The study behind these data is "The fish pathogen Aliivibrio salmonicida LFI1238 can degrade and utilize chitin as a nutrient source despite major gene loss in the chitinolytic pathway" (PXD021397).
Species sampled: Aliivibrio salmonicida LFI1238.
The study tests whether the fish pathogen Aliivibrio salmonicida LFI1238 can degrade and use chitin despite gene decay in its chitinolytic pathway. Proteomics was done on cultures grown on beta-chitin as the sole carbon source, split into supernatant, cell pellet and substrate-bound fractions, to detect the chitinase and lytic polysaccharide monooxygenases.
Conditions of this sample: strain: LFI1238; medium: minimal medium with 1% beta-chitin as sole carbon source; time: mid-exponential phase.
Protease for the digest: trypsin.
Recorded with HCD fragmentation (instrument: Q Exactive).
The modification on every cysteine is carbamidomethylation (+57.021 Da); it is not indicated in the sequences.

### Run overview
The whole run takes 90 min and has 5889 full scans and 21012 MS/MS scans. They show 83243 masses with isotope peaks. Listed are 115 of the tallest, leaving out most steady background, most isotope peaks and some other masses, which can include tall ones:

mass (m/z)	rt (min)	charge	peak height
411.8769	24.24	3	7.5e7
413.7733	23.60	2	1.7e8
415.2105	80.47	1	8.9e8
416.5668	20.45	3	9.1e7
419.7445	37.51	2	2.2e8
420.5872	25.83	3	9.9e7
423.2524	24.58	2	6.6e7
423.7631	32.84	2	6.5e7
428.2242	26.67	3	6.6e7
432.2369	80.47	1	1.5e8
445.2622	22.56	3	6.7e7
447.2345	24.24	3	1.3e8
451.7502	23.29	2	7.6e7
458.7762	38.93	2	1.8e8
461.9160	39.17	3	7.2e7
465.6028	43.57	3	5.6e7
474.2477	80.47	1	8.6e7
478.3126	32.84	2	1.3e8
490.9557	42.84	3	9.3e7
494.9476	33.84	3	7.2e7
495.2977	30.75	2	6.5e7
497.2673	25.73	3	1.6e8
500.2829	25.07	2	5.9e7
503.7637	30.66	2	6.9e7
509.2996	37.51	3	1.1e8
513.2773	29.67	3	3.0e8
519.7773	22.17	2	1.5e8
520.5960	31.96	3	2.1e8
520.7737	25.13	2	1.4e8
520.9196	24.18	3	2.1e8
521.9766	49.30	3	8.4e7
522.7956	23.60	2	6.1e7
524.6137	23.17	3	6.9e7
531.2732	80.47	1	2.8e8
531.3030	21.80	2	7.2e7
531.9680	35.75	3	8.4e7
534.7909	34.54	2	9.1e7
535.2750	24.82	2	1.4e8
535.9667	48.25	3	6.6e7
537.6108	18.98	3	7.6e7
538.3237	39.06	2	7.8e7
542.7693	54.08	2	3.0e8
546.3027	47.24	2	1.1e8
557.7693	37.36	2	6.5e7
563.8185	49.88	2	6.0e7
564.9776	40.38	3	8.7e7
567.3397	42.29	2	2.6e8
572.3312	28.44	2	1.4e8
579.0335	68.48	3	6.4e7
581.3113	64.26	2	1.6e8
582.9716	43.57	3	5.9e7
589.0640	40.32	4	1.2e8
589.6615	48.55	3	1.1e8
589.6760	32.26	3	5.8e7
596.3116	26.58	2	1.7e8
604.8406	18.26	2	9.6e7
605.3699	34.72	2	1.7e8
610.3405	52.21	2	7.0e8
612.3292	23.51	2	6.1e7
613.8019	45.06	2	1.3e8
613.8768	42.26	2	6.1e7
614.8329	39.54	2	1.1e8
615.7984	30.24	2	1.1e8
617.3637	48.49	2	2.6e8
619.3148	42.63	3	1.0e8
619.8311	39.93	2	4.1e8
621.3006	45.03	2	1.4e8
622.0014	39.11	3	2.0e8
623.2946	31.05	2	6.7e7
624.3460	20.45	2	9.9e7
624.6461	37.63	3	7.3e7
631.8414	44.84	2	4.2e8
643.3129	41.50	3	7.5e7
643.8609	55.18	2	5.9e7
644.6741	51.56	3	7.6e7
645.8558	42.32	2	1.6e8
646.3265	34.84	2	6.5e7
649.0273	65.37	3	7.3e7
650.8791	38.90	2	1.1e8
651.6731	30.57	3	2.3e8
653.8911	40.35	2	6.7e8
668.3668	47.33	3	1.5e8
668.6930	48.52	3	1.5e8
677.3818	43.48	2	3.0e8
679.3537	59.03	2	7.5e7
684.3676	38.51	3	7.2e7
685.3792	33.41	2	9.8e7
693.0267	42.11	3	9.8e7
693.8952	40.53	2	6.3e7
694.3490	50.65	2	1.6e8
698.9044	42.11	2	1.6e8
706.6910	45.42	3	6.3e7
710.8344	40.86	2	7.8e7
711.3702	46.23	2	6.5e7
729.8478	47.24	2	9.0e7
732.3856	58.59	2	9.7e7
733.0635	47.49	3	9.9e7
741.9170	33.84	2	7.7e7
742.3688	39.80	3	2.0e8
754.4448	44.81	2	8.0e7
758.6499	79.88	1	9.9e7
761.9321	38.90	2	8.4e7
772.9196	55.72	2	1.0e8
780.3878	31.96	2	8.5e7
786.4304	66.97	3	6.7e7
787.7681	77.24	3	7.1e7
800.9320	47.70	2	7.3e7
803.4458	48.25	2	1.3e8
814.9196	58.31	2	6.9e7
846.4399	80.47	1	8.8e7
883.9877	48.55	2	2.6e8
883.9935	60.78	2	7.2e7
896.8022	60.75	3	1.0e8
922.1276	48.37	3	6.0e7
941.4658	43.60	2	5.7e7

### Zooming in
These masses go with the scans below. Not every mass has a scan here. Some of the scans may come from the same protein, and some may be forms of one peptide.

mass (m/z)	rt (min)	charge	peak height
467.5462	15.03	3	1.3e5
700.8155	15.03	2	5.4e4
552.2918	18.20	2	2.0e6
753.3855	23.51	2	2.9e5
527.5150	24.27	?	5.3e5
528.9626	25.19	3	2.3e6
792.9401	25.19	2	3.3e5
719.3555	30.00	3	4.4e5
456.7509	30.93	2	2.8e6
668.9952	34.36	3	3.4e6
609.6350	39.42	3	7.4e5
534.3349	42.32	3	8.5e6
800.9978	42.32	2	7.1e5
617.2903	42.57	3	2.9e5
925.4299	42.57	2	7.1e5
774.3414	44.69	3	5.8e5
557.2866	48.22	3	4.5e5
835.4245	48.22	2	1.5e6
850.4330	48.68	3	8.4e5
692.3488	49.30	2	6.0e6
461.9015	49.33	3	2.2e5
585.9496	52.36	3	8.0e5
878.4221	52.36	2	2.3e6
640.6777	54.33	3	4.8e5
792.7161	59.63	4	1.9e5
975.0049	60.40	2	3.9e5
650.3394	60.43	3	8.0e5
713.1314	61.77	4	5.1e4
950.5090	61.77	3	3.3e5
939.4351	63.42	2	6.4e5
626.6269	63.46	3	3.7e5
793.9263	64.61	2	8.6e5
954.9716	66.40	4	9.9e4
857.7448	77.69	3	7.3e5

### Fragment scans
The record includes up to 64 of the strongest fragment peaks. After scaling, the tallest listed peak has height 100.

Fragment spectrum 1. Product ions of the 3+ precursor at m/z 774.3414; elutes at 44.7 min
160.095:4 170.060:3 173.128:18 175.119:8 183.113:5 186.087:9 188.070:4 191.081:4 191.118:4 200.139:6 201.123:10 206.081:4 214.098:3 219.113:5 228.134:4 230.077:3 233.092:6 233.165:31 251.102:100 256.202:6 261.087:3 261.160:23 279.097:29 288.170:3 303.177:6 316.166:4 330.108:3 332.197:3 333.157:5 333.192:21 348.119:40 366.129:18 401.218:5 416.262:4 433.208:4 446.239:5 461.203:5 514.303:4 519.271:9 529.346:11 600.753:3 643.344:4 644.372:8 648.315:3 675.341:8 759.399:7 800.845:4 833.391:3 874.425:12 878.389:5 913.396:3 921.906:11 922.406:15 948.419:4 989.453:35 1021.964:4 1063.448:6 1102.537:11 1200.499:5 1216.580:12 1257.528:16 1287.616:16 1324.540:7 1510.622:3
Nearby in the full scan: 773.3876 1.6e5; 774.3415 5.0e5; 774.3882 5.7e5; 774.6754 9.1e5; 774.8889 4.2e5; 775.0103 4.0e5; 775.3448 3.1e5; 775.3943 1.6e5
Peak assignments: 251.102 (a2), 348.119 (b3-H2O), 279.097 (b2), 333.192 (y2), 173.128 (internal SI-CO), 366.129 (b3), 1257.528 (y10), 922.406 (y16(2+) 13C), 921.906 (y16(2+)), 201.123 (internal SI), 519.271 (y3), 186.087 (internal NA), 200.139 (internal NL-CO), 1063.448 (y8), 878.389 (y15(2+)), 1200.499 (y9), 461.203 (b4-H2O), 183.113 (internal SI-H2O), 316.166 (y2-NH3), 948.419 (y7), 1021.964 (y18(2+)), 228.134 (internal NL), 230.077 (internal DN), 648.315 (y4), 833.391 (y6), 261.087 (b2-H2O), 600.753 (y9(2+)), 913.396 (y16-NH3(2+))
Shortlist:
1. DYSISGVDNLGHDDNAEWWK | confident

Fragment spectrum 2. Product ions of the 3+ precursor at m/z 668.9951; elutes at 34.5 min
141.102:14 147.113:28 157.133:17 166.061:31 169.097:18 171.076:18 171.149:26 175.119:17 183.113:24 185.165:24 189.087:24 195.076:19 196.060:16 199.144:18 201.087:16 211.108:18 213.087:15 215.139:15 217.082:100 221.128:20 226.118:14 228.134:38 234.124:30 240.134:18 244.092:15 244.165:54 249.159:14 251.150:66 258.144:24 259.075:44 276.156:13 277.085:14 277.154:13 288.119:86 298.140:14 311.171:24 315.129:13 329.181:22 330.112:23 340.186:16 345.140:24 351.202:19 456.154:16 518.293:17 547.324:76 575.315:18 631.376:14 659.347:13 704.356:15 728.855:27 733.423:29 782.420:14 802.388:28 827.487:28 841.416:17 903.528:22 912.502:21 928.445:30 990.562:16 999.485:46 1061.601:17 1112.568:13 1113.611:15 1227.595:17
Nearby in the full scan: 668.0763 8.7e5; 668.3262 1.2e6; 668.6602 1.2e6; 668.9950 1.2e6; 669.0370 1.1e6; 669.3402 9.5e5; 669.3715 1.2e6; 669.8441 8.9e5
Peak assignments: 217.082 (b2), 288.119 (b3), 999.485 (y9), 928.445 (y8), 802.388 (y14(2+)), 728.855 (y13(2+)), 189.087 (a2), 345.140 (internal TQD), 575.315 (y5), 841.416 (y7), 1227.595 (y11), 175.119 (y1), 704.356 (y6), 1112.568 (y10)
Shortlist:
1. TDALFTQDIASHEAELSR selected as M+1 | confident

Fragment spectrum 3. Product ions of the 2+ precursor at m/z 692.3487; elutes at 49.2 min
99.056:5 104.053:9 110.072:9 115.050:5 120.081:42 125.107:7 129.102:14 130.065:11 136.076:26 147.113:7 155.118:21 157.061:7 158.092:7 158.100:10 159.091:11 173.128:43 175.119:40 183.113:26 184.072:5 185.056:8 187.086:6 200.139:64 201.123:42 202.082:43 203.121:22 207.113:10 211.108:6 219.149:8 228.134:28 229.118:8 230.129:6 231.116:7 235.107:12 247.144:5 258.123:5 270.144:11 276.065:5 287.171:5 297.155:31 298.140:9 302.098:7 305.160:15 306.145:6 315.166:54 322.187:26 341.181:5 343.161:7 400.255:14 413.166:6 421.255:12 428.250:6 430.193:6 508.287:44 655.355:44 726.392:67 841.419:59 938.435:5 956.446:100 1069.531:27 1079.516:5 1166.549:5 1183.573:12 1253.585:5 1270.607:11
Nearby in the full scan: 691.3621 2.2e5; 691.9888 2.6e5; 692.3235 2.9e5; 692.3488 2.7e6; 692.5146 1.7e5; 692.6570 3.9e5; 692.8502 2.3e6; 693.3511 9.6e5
Peak assignments: 956.446 (y8), 726.392 (y6), 200.139 (internal NL-CO), 841.419 (y7), 315.166 (b3), 508.287 (y4), 655.355 (y5), 202.082 (internal SN), 173.128 (a2), 120.081 (Imm-F), 201.123 (b2), 175.119 (y1), 297.155 (b3-H2O), 228.134 (internal NL), 1069.531 (y9), 183.113 (b2-H2O), 322.187 (y2), 305.160 (y2-NH3), 400.255 (a4), 1183.573 (y10), 235.107 (internal FS), 421.255 (y3), 1270.607 (y11), 207.113 (internal FS-CO), 298.140 (b3-NH3), 229.118 (internal LD), 219.149 (internal VF-CO), 343.161 (internal NLD), 158.092 (y1-NH3), 302.098 (internal DDA), 306.145 (internal AFS), 428.250 (b4), 430.193 (internal SNLD), 938.435 (y8-H2O), 287.171 (a3), 1166.549 (y10-NH3), 184.072 (internal SN-H2O), 1253.585 (y11-NH3), 247.144 (internal VF)
Shortlist:
1. LSNLDDAFSVFR | confident

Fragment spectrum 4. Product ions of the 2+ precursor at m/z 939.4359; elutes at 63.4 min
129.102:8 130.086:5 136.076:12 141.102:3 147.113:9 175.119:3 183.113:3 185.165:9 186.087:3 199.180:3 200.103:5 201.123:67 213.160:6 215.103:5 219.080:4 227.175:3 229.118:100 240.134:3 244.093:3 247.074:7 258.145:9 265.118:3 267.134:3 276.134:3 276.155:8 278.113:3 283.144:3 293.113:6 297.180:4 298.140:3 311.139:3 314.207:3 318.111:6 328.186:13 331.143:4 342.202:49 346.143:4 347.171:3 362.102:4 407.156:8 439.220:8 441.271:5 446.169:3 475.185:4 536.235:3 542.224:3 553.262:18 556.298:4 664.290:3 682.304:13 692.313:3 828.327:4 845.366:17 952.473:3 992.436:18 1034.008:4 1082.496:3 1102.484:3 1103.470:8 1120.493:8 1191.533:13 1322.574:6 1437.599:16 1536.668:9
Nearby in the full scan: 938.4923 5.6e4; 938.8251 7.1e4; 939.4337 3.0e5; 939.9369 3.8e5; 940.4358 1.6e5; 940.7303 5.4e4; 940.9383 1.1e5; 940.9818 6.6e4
Peak assignments: 229.118 (b2), 201.123 (a2), 342.202 (b3), 992.436 (y7), 553.262 (y4), 845.366 (y6), 1437.599 (y11), 328.186 (internal IVD), 1191.533 (y9), 682.304 (y5), 136.076 (Imm-Y), 258.145 (y2-H2O), 185.165 (internal IV-CO), 147.113 (y1), 1536.668 (y12), 439.220 (y3), 1103.470 (y8-NH3), 407.156 (internal YEN), 1120.493 (y8), 276.155 (y2), 129.102 (y1-H2O), 247.074 (internal DM), 213.160 (internal IV), 1322.574 (y10), 293.113 (internal YE), 318.111 (internal DMA), 441.271 (b4), 130.086 (y1-NH3), 215.103 (internal VD), 200.103 (internal AQ), 556.298 (b5), 346.143 (internal VDM), 219.080 (internal DM-CO), 331.143 (internal MAQ), 244.093 (internal EN), 536.235 (y4-NH3), 278.113 (internal NY), 314.207 (a3), 227.175 (internal LI), 1102.484 (y8-H2O), 347.171 (internal AQF), 283.144 (internal FY-CO), 199.180 (internal LI-CO), 664.290 (y5-H2O), 311.139 (internal FY), 276.134 (internal QF), 265.118 (internal YE-CO), 446.169 (internal DMAQ)
Shortlist:
1. DLIVDMAQFYENYEK | confident

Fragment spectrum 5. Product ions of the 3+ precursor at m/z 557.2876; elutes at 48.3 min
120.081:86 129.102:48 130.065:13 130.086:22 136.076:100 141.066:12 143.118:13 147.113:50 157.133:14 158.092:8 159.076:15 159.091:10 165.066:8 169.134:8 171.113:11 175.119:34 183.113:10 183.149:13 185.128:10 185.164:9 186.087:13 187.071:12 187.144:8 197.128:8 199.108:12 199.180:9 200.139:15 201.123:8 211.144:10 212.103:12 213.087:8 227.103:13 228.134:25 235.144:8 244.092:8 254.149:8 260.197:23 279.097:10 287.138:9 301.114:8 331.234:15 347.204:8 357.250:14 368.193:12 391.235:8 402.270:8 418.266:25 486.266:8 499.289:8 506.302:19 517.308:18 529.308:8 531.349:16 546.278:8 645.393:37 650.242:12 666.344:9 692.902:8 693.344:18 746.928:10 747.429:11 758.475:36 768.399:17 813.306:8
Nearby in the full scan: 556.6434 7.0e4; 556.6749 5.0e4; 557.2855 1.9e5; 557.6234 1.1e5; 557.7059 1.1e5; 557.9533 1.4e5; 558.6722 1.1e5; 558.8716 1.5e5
Peak assignments: 136.076 (Imm-Y), 147.113 (y1), 129.102 (y1-H2O), 645.393 (y6), 758.475 (y7), 418.266 (y4), 260.197 (y2), 130.086 (y1-NH3), 531.349 (y5), 159.076 (a2), 331.234 (y3), 650.242 (b6), 187.071 (b2), 301.114 (internal DGQ), 244.092 (b3), 201.123 (y4-NH3(2+)), 813.306 (b7)
Shortlist:
1. ADGQYDYVLNLSALK | confident

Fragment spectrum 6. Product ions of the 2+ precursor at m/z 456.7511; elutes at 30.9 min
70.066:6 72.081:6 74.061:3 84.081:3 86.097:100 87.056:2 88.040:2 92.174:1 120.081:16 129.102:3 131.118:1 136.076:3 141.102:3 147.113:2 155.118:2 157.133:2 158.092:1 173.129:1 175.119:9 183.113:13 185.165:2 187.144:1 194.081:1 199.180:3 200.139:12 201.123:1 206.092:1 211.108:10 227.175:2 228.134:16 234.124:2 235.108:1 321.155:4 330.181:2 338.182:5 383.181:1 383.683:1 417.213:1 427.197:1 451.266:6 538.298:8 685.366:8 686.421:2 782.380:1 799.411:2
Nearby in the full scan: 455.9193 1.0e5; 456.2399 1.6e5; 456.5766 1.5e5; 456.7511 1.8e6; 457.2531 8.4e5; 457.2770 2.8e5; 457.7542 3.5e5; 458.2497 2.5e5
Peak assignments: 86.097 (Imm-L/I), 228.134 (b2), 120.081 (Imm-F), 183.113 (internal SI-H2O), 200.139 (a2), 211.108 (b2-NH3), 175.119 (y1), 685.366 (y5), 538.298 (y4), 451.266 (y3), 338.182 (y2), 321.155 (y2-NH3), 136.076 (Imm-Y), 799.411 (y6), 87.056 (Imm-N), 158.092 (y1-NH3), 782.380 (y6-NH3), 201.123 (internal SI), 173.129 (internal SI-CO), 235.108 (internal FS)
Shortlist:
1. LNFSIYR | confident

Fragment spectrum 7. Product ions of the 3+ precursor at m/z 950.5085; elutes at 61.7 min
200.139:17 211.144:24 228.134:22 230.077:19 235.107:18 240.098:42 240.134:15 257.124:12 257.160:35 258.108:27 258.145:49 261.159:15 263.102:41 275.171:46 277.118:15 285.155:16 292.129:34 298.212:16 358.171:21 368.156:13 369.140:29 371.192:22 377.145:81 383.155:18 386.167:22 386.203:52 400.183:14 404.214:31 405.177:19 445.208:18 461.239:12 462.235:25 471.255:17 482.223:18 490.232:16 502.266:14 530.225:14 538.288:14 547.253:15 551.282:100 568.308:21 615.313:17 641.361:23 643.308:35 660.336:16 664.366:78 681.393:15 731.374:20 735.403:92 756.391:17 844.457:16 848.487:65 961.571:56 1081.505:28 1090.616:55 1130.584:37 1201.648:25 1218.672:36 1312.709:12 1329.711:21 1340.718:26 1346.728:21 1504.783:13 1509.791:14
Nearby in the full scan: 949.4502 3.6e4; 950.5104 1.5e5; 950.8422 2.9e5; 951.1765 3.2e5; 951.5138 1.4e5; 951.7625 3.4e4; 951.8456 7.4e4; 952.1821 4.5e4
Peak assignments: 551.282 (y4), 735.403 (y6), 377.145 (b3), 664.366 (y5), 848.487 (y7), 961.571 (y8), 1090.616 (y9), 386.203 (y3-H2O), 258.145 (y2-NH3), 275.171 (y2), 240.098 (internal QE-H2O), 263.102 (b2), 1130.584 (b10), 1218.672 (y10), 643.308 (b6-NH3), 257.160 (y2-H2O), 292.129 (internal YQ), 404.214 (y3), 258.108 (internal QE), 1340.718 (b12), 462.235 (a4), 1201.648 (y10-NH3), 211.144 (internal PL), 228.134 (internal NL), 371.192 (internal QEL), 386.167 (internal QQE), 1346.728 (y11), 358.171 (internal KND), 1329.711 (y11-NH3), 405.177 (internal FEQ), 230.077 (internal DN), 235.107 (a2), 756.391 (b7-NH3), 471.255 (internal IKND), 200.139 (internal NL-CO), 490.232 (b4), 285.155 (internal NLG), 298.212 (internal LLA), 660.336 (b6), 547.253 (b5), 277.118 (internal FE), 261.159 (internal LF), 1509.791 (y12), 400.183 (internal DNLG), 530.225 (b5-NH3), 502.266 (internal PLYQ), 368.156 (internal QQE-H2O), 257.124 (internal QQ), 461.239 (internal ALFE)
Shortlist:
1. FDNLGIIKNDPLYQQELLALFEQK | confident

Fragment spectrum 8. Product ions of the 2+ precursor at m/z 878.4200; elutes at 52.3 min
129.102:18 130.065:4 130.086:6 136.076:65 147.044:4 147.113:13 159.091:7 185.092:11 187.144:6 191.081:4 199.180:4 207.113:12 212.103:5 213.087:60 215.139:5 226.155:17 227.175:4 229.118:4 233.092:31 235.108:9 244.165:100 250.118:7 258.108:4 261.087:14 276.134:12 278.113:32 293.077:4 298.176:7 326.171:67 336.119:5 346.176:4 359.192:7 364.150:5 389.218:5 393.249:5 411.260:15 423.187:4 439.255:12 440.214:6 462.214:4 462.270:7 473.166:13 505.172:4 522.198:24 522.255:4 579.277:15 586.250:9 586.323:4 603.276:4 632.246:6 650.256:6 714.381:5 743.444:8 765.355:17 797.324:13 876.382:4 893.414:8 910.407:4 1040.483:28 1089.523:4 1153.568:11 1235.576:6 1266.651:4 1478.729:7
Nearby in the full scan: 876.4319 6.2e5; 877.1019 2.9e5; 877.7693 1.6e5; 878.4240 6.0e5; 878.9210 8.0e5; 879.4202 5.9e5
Peak assignments: 244.165 (y2), 326.171 (internal PDL), 136.076 (Imm-Y), 213.087 (internal PD), 278.113 (b2), 1040.483 (y8), 522.198 (internal WGYD), 129.102 (y1-H2O), 226.155 (y2-H2O), 765.355 (y6), 579.277 (y5), 261.087 (b2-NH3), 147.113 (y1), 473.166 (b4-NH3), 276.134 (internal FQ), 439.255 (internal PDLI), 185.092 (internal PD-CO), 1153.568 (y9), 586.250 (b5-NH3), 893.414 (y7), 250.118 (a2), 159.091 (Imm-W), 1478.729 (y12), 359.192 (y3), 130.086 (y1-NH3), 440.214 (internal NPDL), 389.218 (internal IFQ), 336.119 (internal GYD), 714.381 (internal PDLIFQ), 212.103 (internal NP), 229.118 (internal DL), 199.180 (internal LI-CO), 1266.651 (y10), 876.382 (y7-NH3), 603.276 (b5), 586.323 (internal PDLIF), 462.214 (internal FQW), 522.255 (y4), 227.175 (internal LI)
Shortlist:
1. YNPDLIFQWGYDPK | confident

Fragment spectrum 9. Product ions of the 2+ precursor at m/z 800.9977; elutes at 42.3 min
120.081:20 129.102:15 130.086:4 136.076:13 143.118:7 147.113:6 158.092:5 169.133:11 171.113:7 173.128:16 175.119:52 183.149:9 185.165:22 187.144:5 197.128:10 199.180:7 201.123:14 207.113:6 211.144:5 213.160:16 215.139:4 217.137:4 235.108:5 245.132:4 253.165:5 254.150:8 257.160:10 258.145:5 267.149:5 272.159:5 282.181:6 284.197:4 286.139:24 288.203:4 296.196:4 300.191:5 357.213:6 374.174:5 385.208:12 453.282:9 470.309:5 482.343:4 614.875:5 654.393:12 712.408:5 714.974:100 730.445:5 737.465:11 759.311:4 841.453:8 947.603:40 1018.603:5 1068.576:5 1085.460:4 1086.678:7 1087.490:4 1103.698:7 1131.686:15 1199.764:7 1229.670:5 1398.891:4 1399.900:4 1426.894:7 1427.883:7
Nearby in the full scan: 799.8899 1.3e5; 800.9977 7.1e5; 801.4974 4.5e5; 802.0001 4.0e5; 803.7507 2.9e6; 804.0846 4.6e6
Peak assignments: 714.974 (y13(2+)), 175.119 (y1), 947.603 (y9), 286.139 (b3), 185.165 (internal LV-CO), 213.160 (internal LV), 1131.686 (b11), 385.208 (b4), 654.393 (b6), 737.465 (y7), 169.133 (internal PV-CO), 257.160 (y2-NH3), 197.128 (internal PV), 453.282 (y4-NH3), 183.149 (internal PL-CO), 143.118 (internal GL-CO), 1086.678 (y10-NH3), 1199.764 (y11-NH3), 1103.698 (y10), 171.113 (internal GL), 357.213 (a4), 158.092 (y1-NH3), 211.144 (internal PL), 1018.603 (b10), 470.309 (y4), 614.875 (b12(2+)), 258.145 (a3), 482.343 (internal LVIR), 296.196 (internal PVV)
Shortlist:
1. GDLVIRPLPGLPVVR | confident

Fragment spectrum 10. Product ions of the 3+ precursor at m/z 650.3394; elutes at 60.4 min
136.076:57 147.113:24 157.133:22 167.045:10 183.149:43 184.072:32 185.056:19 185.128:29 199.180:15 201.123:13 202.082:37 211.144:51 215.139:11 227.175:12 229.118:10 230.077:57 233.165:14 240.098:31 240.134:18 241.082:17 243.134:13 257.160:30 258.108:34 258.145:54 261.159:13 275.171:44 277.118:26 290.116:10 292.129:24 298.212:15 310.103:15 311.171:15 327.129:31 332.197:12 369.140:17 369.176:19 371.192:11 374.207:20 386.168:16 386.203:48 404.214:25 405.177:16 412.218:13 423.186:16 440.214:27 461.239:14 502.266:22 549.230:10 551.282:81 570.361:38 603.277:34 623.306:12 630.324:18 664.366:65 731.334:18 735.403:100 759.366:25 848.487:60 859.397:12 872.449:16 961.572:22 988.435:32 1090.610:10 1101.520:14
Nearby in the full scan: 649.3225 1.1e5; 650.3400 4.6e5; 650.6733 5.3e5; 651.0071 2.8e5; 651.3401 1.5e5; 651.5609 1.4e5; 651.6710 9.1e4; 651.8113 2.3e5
Against scan 7, this peptide measures about 900.51 Da lighter. The peaks in common include scan 7's y2, y3, y4, y5, y6, y7, y8 and y9. Moved by the same mass: scan 7's b10 to 230.077 (b2 here), b12 to 440.214 (b4 here).
Peak assignments: 735.403 (y6), 551.282 (y4), 664.366 (y5), 848.487 (y7), 230.077 (b2), 136.076 (Imm-Y), 258.145 (y2-NH3), 211.144 (internal PL), 386.203 (y3-H2O), 275.171 (y2), 183.149 (internal PL-CO), 202.082 (a2), 603.277 (b5), 258.108 (internal QE), 988.435 (b8), 327.129 (b3), 240.098 (internal QE-H2O), 257.160 (y2-H2O), 185.128 (internal LA), 440.214 (b4), 277.118 (internal FE), 759.366 (internal PLYQQE), 404.214 (y3), 292.129 (internal YQ), 147.113 (y1), 502.266 (internal PLYQ), 961.572 (y8), 157.133 (internal LA-CO), 374.207 (internal PLY), 731.334 (b6), 630.324 (internal PLYQQ), 423.186 (b4-NH3), 405.177 (internal FEQ), 386.168 (internal QQE), 298.212 (internal LLA), 199.180 (internal LL-CO), 310.103 (b3-NH3), 461.239 (internal ALFE), 233.165 (internal LF-CO), 1101.520 (b9), 412.218 (a4), 261.159 (internal LF), 243.134 (internal EL), 332.197 (internal ALF), 859.397 (b7), 227.175 (internal LL), 215.139 (internal EL-CO), 371.192 (internal QEL), 1090.610 (y9), 549.230 (internal YQQE)
Shortlist:
1. NDPLYQQELLALFEQK | confident

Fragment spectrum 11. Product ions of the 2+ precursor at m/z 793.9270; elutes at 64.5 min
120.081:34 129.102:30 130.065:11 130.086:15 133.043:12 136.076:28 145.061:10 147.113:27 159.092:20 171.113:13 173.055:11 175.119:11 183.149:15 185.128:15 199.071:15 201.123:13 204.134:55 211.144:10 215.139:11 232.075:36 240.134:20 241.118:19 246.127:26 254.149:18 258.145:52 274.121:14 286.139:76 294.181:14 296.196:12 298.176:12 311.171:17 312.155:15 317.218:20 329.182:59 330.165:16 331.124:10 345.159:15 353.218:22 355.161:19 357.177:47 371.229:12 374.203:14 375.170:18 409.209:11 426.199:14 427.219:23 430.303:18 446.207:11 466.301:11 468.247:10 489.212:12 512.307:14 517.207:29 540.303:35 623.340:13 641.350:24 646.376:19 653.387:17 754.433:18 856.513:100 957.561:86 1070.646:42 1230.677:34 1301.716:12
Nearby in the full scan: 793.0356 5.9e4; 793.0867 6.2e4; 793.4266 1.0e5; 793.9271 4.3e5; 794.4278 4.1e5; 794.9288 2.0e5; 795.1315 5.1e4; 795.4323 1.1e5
Peak assignments: 856.513 (y8), 957.561 (y9), 286.139 (b3), 329.182 (a4), 204.134 (y2), 258.145 (a3), 357.177 (b4), 1070.646 (y10), 232.075 (internal AC), 540.303 (internal PLSEL), 1230.677 (y11), 129.102 (y1-H2O), 517.207 (b5), 147.113 (y1), 246.127 (internal CI-CO), 427.219 (internal PLSE), 317.218 (y3), 646.376 (y6), 430.303 (y4), 375.170 (internal CIT), 653.387 (internal PLSELI), 330.165 (internal LSE), 185.128 (internal LA), 345.159 (internal LAC), 312.155 (internal LSE-H2O), 183.149 (internal PL-CO), 130.086 (y1-NH3), 274.121 (internal CI), 171.113 (internal GL), 201.123 (internal LS), 298.176 (internal PLS), 371.229 (y7-H2O(2+)), 489.212 (a5), 133.043 (Imm-C(cam)), 1301.716 (y12), 173.055 (b2), 446.207 (internal ACIT), 215.139 (internal IT), 145.061 (a2), 211.144 (internal PL)
Shortlist:
1. N(deam)GLACITPLSELIGK | confident

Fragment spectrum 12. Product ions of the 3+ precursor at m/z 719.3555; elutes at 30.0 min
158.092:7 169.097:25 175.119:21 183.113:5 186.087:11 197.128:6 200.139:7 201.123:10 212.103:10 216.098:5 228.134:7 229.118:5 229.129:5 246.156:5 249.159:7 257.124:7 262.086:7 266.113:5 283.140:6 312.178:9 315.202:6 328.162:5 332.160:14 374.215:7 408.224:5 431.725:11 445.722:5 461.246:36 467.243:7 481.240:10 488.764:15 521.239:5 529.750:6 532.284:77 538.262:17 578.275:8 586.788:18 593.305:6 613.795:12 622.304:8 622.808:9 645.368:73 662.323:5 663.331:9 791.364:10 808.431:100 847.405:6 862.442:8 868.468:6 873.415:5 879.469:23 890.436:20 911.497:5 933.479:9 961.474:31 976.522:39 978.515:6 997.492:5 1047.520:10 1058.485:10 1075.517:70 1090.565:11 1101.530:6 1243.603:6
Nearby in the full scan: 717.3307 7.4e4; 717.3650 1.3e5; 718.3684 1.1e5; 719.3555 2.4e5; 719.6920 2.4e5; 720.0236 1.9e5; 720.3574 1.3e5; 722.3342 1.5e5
Peak assignments: no assignments
Shortlist: no peptide assigned

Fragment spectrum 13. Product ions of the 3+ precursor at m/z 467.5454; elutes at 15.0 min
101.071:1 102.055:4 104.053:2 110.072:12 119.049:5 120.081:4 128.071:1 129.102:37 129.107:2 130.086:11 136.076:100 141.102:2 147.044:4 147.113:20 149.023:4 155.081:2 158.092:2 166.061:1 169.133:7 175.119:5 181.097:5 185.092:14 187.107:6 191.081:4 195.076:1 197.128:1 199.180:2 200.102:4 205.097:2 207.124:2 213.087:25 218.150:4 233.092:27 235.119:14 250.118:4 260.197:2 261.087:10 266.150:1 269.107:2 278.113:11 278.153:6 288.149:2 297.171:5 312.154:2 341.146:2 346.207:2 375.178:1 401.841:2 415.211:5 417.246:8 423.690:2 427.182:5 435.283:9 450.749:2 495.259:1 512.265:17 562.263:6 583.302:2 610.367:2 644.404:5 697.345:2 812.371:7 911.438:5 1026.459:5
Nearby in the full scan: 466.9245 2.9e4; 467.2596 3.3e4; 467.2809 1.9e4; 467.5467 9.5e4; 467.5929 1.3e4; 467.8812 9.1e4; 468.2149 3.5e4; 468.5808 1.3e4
Peak assignments: 136.076 (Imm-Y), 129.102 (y1-H2O), 213.087 (internal PD), 147.113 (y1), 512.265 (y4), 185.092 (internal PD-CO), 235.119 (internal PH), 110.072 (Imm-H), 278.113 (b2), 130.086 (y1-NH3), 261.087 (b2-NH3), 812.371 (y7), 562.263 (y10(2+)), 278.153 (y2), 415.211 (y3), 427.182 (internal PDVD), 1026.459 (y9), 911.438 (y8), 250.118 (a2), 104.053 (Imm-M), 207.124 (internal PH-CO), 697.345 (y6), 583.302 (y5), 269.107 (internal HM), 312.154 (internal PDV), 375.178 (y10(3+))
Shortlist:
1. YNPDVDNAPHMK | confident

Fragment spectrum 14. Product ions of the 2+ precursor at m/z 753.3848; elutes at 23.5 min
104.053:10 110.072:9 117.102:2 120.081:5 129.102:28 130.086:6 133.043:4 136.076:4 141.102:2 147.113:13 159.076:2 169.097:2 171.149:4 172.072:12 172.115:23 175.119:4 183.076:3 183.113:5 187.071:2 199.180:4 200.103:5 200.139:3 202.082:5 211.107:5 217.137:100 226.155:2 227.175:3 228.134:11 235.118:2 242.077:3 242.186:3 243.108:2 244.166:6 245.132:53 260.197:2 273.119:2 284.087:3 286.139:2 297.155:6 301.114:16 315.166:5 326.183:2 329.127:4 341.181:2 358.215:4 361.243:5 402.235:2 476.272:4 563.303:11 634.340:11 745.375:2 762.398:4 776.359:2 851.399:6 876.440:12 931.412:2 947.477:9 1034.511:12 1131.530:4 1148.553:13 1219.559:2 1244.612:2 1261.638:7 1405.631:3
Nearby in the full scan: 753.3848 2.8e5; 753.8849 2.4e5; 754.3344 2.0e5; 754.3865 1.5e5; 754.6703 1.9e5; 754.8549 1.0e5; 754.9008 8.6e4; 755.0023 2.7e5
Peak assignments: 217.137 (a2), 245.132 (b2), 129.102 (y1-H2O), 147.113 (y1), 1148.553 (y11), 1034.511 (y10), 876.440 (y8), 563.303 (y5), 228.134 (internal IN), 634.340 (y6), 104.053 (Imm-M), 947.477 (y9), 1261.638 (y12), 297.155 (internal INS-H2O), 130.086 (y1-NH3), 315.166 (internal INS), 200.103 (internal QA), 361.243 (y3), 202.082 (internal NS), 476.272 (y4), 358.215 (b3), 1131.530 (y11-NH3), 762.398 (y7), 199.180 (internal II-CO), 200.139 (internal IN-CO), 227.175 (internal II), 242.186 (y2-H2O), 260.197 (y2), 159.076 (internal SA), 1244.612 (y12-NH3), 745.375 (y7-NH3), 243.108 (internal NQ), 273.119 (internal NSA)
Shortlist:
1. MIINSANQASDTLK | confident

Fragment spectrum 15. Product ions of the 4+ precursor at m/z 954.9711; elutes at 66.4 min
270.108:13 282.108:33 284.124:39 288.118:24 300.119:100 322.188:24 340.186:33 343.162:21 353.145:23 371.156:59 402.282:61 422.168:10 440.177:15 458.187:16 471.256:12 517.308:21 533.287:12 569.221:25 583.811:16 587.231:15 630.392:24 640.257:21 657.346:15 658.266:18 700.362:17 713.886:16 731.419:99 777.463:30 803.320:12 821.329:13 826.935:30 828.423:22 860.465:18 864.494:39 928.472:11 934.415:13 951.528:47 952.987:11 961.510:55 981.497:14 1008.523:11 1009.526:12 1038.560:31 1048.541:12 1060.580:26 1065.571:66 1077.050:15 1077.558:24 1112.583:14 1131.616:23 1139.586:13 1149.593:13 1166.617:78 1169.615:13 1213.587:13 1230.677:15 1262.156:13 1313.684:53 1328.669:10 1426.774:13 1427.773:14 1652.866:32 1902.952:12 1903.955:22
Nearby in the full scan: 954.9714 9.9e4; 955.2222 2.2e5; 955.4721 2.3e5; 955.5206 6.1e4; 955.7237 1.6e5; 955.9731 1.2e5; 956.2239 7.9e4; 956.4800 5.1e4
Peak assignments: 300.119 (b3), 1166.617 (y10), 1065.571 (y9), 402.282 (y3), 371.156 (b4), 1313.684 (y11), 951.528 (y8), 284.124 (internal PDA), 864.494 (y7), 282.108 (b3-H2O), 340.186 (internal PEL), 1652.866 (y14), 777.463 (y6), 826.935 (y14(2+)), 569.221 (b6-H2O), 288.118 (internal ASE), 630.392 (y5), 322.188 (internal LAH), 1077.558 (y27(3+)), 353.145 (b4-H2O), 1903.955 (y16 13C), 343.162 (a4), 640.257 (b7-H2O), 517.308 (y4), 658.266 (b7), 458.187 (b5), 713.886 (y12(2+)), 583.811 (y10(2+)), 587.231 (b6), 440.177 (b5-H2O), 1077.050 (y18(2+)), 657.346 (y11(2+)), 1112.583 (y19(2+)), 1427.773 (y12 13C), 1262.156 (y21(2+)), 1426.774 (y12), 270.108 (internal ASE-H2O), 821.329 (b8), 934.415 (b9), 1902.952 (y16), 803.320 (b8-H2O), 1048.541 (y9-NH3), 533.287 (y9(2+)), 1008.523 (y17(2+))
Shortlist:
1. SPDASEAYLTMQWLAHISYPELFTNSSFIDKVR | confident

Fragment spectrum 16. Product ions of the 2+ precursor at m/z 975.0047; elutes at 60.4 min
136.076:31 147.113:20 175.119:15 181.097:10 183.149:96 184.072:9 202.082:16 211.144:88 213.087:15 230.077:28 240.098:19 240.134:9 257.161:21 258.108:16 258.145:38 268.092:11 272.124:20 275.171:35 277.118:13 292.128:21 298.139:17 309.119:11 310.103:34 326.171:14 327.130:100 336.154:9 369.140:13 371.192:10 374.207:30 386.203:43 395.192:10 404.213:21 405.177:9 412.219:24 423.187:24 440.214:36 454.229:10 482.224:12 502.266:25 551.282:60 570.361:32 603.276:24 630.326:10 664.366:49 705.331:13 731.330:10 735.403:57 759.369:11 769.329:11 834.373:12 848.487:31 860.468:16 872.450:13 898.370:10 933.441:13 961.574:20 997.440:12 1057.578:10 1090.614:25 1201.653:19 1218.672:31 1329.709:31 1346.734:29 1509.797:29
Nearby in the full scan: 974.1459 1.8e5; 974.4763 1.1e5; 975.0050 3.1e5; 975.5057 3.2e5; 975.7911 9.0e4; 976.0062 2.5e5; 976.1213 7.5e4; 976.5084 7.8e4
The same neutral mass as scan 10, at another charge and at about the same time. Shared peaks include that scan's y2, y3, y4, y5, y6, y7, y8 and y9.
Peak assignments: 327.130 (b3), 183.149 (internal PL-CO), 211.144 (internal PL), 551.282 (y4), 735.403 (y6), 664.366 (y5), 386.203 (y3-H2O), 258.145 (y2-NH3), 440.214 (b4), 275.171 (y2), 310.103 (b3-NH3), 848.487 (y7), 1218.672 (y10), 136.076 (Imm-Y), 1329.709 (y11-NH3), 374.207 (internal PLY), 1346.734 (y11), 1509.797 (y12), 230.077 (b2), 1090.614 (y9), 502.266 (internal PLYQ), 412.219 (a4), 423.187 (b4-NH3), 603.276 (b5), 257.161 (y2-H2O), 292.128 (internal YQ), 404.213 (y3), 147.113 (y1), 961.574 (y8), 1201.653 (y10-NH3), 240.098 (internal QE-H2O), 202.082 (a2), 860.468 (y14(2+)), 258.108 (internal QE), 213.087 (internal DP), 326.171 (internal DPL), 277.118 (internal FE), 309.119 (b3-H2O), 759.369 (internal PLYQQE), 630.326 (internal PLYQQ), 371.192 (internal QEL), 731.330 (b6), 405.177 (internal FEQ)
Shortlist:
1. NDPLYQQELLALFEQK | confident

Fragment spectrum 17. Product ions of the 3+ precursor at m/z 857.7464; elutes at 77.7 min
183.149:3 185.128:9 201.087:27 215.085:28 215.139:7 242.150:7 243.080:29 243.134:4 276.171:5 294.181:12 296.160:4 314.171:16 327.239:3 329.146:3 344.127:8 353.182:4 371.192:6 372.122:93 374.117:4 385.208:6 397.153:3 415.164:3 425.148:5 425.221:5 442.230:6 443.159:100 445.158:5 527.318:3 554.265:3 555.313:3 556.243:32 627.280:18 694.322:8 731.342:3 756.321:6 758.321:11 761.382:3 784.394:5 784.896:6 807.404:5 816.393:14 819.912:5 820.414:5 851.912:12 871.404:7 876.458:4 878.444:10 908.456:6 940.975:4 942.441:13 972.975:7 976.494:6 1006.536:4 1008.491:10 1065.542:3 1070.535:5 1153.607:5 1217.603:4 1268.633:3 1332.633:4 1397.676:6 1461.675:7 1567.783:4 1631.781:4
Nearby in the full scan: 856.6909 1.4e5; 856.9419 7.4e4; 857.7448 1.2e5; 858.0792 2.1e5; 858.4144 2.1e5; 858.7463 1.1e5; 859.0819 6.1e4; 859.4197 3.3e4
Peak assignments: no assignments
Shortlist: no peptide assigned

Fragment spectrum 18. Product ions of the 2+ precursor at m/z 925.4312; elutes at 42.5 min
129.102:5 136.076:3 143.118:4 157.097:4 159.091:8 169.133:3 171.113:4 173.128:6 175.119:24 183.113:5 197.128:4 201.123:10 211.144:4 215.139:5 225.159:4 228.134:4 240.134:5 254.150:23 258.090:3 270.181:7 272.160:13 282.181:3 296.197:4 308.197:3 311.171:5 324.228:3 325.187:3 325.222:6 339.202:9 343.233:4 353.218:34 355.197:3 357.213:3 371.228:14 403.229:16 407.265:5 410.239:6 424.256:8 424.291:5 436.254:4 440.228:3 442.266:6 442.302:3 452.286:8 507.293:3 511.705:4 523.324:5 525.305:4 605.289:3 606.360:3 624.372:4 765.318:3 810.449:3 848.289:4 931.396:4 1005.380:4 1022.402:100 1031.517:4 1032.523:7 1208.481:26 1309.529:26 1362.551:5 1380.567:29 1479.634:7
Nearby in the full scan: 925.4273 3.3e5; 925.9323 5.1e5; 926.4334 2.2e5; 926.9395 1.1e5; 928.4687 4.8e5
Peak assignments: 1022.402 (y8), 353.218 (b4-H2O), 1380.567 (y11), 1208.481 (y9), 1309.529 (y10), 175.119 (y1), 254.150 (internal GLT-H2O), 403.229 (y3), 371.228 (b4), 272.160 (internal GLT), 201.123 (internal TV), 452.286 (b5-H2O), 159.091 (Imm-W), 270.181 (b3), 1479.634 (y12), 173.128 (internal TV-CO), 215.139 (internal LT), 183.113 (internal TV-H2O), 523.324 (b6-H2O), 1362.551 (y11-H2O), 129.102 (a2), 624.372 (b7-H2O), 157.097 (b2), 197.128 (internal LT-H2O), 511.705 (y8(2+)), 143.118 (internal GL-CO), 171.113 (internal GL), 1005.380 (y8-NH3), 343.233 (a4), 605.289 (y5), 765.318 (y6), 258.090 (internal PC), 810.449 (b8-H2O)
Shortlist:
1. VGLTVATWPCCSDLDR | confident

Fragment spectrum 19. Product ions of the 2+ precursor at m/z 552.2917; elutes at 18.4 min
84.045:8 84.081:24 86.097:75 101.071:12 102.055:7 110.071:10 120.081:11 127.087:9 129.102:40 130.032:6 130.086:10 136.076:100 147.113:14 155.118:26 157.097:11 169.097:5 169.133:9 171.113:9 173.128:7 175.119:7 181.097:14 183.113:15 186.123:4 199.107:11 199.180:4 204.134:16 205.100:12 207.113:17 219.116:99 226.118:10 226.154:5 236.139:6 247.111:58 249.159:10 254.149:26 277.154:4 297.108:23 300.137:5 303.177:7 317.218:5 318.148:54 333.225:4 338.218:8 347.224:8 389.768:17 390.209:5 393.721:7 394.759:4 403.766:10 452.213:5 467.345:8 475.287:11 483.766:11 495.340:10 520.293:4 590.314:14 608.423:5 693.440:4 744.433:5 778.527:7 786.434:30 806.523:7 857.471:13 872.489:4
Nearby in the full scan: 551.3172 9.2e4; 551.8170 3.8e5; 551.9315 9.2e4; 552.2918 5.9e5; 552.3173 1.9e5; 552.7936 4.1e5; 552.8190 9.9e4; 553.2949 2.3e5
Peak assignments: 86.097 (Imm-L/I), 318.148 (b2), 129.102 (y1-H2O), 786.434 (y7), 254.149 (b2-CH4SO), 84.081 (Imm-K-NH3), 147.113 (y1), 130.086 (y1-NH3), 393.721 (y7(2+)), 300.137 (b2-H2O), 520.293 (p-CH4SO(2+))
Shortlist:
1. (ac)-M(ox)KDNTVPLK | tentative
2. M(ox)K(ac)DNTVPLK | doubtful

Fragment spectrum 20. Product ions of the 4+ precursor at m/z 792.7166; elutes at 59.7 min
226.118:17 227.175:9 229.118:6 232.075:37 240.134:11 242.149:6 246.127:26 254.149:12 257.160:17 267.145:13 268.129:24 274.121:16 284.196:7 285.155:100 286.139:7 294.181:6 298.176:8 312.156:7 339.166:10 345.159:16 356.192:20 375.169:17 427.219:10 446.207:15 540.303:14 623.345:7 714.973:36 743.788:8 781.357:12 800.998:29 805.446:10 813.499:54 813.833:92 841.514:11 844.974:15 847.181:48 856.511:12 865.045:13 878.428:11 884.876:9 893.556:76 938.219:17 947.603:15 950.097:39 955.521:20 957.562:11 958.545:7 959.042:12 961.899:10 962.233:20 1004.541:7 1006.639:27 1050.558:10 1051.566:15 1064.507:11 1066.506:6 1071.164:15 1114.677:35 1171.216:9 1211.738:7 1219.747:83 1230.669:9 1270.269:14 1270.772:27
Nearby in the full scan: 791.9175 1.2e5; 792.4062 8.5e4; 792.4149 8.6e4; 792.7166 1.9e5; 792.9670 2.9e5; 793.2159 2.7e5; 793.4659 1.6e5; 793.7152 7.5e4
Peak assignments: 285.155 (b3), 813.833 (y23(3+) 13C), 1219.747 (y23(2+)), 893.556 (y17(2+)), 813.499 (y23(3+)), 847.181 (y24(3+)), 950.097 (y18(2+)), 232.075 (internal AC), 714.973 (y13(2+)), 1114.677 (y21(2+)), 800.998 (y15(2+)), 1006.639 (y19(2+)), 1270.772 (y24(2+) 13C), 246.127 (internal CI-CO), 268.129 (b3-NH3), 356.192 (b4), 962.233 (y27(3+) 13C), 375.169 (internal CIT), 938.219 (y26(3+)), 257.160 (a3), 274.121 (internal CI), 345.159 (internal LAC), 947.603 (y9), 1071.164 (y20(2+)), 446.207 (internal ACIT), 540.303 (internal PLSEL), 1270.269 (y24(2+)), 267.145 (b3-H2O), 865.045 (y16(2+)), 339.166 (b4-NH3), 427.219 (internal PLSE), 961.899 (y27(3+)), 884.876 (y25(3+)), 227.175 (internal LI), 1171.216 (y22(2+)), 298.176 (internal PLS), 286.139 (internal GDL), 284.196 (internal LIG), 229.118 (internal DL), 242.149 (internal GLA)
Shortlist:
1. NGLACITPLSELIGKGDLVIRPLPGLPVVR | confident

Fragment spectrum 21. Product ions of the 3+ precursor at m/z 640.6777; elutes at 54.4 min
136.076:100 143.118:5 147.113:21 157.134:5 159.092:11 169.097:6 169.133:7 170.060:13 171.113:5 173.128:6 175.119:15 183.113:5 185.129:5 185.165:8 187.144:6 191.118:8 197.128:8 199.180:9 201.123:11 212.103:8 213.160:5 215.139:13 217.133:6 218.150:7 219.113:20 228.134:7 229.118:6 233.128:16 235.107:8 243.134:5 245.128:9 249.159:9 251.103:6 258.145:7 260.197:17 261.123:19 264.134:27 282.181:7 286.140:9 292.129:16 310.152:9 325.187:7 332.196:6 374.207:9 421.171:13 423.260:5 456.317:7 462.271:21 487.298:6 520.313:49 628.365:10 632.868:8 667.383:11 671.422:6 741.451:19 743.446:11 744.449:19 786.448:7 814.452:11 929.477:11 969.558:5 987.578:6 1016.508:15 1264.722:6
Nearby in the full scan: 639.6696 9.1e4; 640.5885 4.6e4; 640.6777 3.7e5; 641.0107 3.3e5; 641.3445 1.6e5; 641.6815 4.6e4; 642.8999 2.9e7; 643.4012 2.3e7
Peak assignments: 136.076 (Imm-Y), 520.313 (y4), 147.113 (y1), 741.451 (b7), 260.197 (y2), 1016.508 (y8), 929.477 (y7), 667.383 (y5), 814.452 (y6), 628.365 (b6), 374.207 (internal PYL), 286.140 (internal IN(deam)G), 456.317 (b4), 423.260 (y3)
Shortlist:
1. KTIIN(deam)GLYSDFFPYLK | fairly confident

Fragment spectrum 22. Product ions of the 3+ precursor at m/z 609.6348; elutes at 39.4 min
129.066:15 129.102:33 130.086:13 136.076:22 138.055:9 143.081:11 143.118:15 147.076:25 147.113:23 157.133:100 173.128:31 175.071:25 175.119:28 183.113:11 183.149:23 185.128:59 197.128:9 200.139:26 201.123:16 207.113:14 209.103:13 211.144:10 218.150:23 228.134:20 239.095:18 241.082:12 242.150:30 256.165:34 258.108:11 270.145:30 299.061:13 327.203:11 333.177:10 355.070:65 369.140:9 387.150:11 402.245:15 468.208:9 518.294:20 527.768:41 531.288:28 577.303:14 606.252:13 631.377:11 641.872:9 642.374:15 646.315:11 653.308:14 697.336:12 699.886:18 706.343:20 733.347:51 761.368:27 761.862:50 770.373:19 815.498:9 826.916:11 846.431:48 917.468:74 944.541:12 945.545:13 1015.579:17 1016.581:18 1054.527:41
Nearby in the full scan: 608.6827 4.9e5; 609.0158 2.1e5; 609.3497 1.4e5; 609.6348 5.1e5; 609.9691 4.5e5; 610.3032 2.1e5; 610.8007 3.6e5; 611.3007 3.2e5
Peak assignments: 917.468 (y8), 733.347 (y6), 761.862 (y13-NH3(2+)), 846.431 (y7), 1054.527 (y9), 527.768 (y9(2+)), 270.145 (b3-H2O), 531.288 (y4), 175.119 (y1), 147.076 (a2), 175.071 (b2), 706.343 (y12(2+)), 770.373 (y13(2+)), 402.245 (y3), 577.303 (y10(2+)), 697.336 (y12-H2O(2+)), 387.150 (internal QEE), 826.916 (y14(2+)), 646.315 (y5), 369.140 (internal QEE-H2O)
Shortlist:
1. SSIQEEVHALSDELNR | confident

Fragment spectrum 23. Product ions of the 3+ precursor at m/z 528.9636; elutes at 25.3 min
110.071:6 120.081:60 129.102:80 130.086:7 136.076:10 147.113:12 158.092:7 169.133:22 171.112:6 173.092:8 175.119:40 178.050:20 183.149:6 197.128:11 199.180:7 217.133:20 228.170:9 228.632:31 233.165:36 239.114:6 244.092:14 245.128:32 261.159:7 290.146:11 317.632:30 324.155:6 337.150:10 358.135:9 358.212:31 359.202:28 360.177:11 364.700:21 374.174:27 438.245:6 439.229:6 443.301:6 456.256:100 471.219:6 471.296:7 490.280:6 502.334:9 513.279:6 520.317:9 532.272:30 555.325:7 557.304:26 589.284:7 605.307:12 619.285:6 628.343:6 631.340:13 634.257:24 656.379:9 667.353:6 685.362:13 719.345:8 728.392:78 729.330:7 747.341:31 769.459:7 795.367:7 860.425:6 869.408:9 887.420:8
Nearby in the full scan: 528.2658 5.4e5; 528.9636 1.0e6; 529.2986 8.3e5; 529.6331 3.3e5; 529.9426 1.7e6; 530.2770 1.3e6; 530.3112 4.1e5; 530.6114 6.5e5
Peak assignments: 456.256 (y4), 120.081 (Imm-F), 175.119 (y1), 358.212 (internal PFL), 228.632 (y4(2+)), 359.202 (y3), 557.304 (y5), 244.092 (internal DGA), 685.362 (y7), 869.408 (y9-H2O), 228.170 (b2), 887.420 (y9), 471.296 (internal PFLI), 158.092 (y1-NH3), 667.353 (y7-H2O), 439.229 (y4-NH3), 438.245 (y4-H2O), 628.343 (y6)
Shortlist:
1. VKPFLISDGATPPSR | confident
Likely co-fragmented peptide: HTHEELIPVLEDR, 3+, precursor 529.94. Ions: 239.114 (b2), 290.146 (y2), 532.272 (y4), 631.340 (y5), 634.257 (b5), 728.392 (y6), 747.341 (b6), 860.425 (b7)

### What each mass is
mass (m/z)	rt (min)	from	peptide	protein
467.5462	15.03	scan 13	YNPDVDNAPHMK	sdhB
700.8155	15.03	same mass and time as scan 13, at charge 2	YNPDVDNAPHMK	sdhB
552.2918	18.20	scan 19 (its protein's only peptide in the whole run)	(ac)-M(ox)KDNTVPLK (uncertain)	birA of Escherichia coli, a contaminant, if the peptide is right (rests on one peptide)
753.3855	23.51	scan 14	MIINSANQASDTLK	Iron ion ABC transporter, periplasmic component (B6ET68)
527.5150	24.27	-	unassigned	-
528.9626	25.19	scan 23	VKPFLISDGATPPSR	sdhB
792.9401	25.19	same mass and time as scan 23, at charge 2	VKPFLISDGATPPSR	sdhB
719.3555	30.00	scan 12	unassigned	-
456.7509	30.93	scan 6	LNFSIYR	sdhB
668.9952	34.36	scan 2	TDALFTQDIASHEAELSR selected as M+1	Polysaccharide biosynthesis protein (B6EPC9)
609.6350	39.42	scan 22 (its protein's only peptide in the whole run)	SSIQEEVHALSDELNR	flaA (rests on one peptide)
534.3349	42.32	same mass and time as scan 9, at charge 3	GDLVIRPLPGLPVVR	sdhB
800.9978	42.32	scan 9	GDLVIRPLPGLPVVR	sdhB
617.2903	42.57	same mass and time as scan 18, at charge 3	VGLTVATWPCCSDLDR	Iron ion ABC transporter, periplasmic component (B6ET68)
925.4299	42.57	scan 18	VGLTVATWPCCSDLDR	Iron ion ABC transporter, periplasmic component (B6ET68)
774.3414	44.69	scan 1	DYSISGVDNLGHDDNAEWWK	Iron ion ABC transporter, periplasmic component (B6ET68)
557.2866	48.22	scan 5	ADGQYDYVLNLSALK	Polysaccharide biosynthesis protein (B6EPC9)
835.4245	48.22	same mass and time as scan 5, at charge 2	ADGQYDYVLNLSALK	Polysaccharide biosynthesis protein (B6EPC9)
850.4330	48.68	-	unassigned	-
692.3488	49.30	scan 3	LSNLDDAFSVFR	sdhB
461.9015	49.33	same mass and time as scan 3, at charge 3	LSNLDDAFSVFR	sdhB
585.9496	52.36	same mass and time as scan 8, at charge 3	YNPDLIFQWGYDPK	Iron ion ABC transporter, periplasmic component (B6ET68)
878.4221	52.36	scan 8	YNPDLIFQWGYDPK	Iron ion ABC transporter, periplasmic component (B6ET68)
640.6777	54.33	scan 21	KTIIN(deam)GLYSDFFPYLK	Iron ion ABC transporter, periplasmic component (B6ET68)
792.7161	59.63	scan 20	NGLACITPLSELIGKGDLVIRPLPGLPVVR	sdhB
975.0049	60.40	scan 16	NDPLYQQELLALFEQK	Polysaccharide biosynthesis protein (B6EPC9)
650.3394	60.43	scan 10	NDPLYQQELLALFEQK	Polysaccharide biosynthesis protein (B6EPC9)
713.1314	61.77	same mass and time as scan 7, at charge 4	FDNLGIIKNDPLYQQELLALFEQK	Polysaccharide biosynthesis protein (B6EPC9)
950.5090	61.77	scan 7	FDNLGIIKNDPLYQQELLALFEQK	Polysaccharide biosynthesis protein (B6EPC9)
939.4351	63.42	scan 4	DLIVDMAQFYENYEK	sdhB
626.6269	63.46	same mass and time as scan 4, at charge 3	DLIVDMAQFYENYEK	sdhB
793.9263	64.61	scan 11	N(deam)GLACITPLSELIGK	sdhB
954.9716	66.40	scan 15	SPDASEAYLTMQWLAHISYPELFTNSSFIDKVR	Iron ion ABC transporter, periplasmic component (B6ET68)
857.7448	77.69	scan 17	unassigned	-

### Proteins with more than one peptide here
- Scans 1, 8, 14, 15, 18 and 21: 6 peptides of Iron ion ABC transporter, periplasmic component (VSAL_p320_27, B6ET68). These scans cover residues 72-87, 108-121, 129-144, 163-176, 209-228 and 283-315 of its 354 residues.
- Scans 2, 5, 7, 10 and 16: 4 peptides of Polysaccharide biosynthesis protein (VSAL_I0172, B6EPC9). These scans cover residues 11-28, 106-120 and 334-357 of its 396 residues.
- Scans 3, 4, 6, 9, 11, 13, 20 and 23: 8 peptides of Succinate dehydrogenase iron-sulfur subunit (sdhB, B6EHV3). These scans cover residues 3-21, 71-130 and 193-204 of its 237 residues.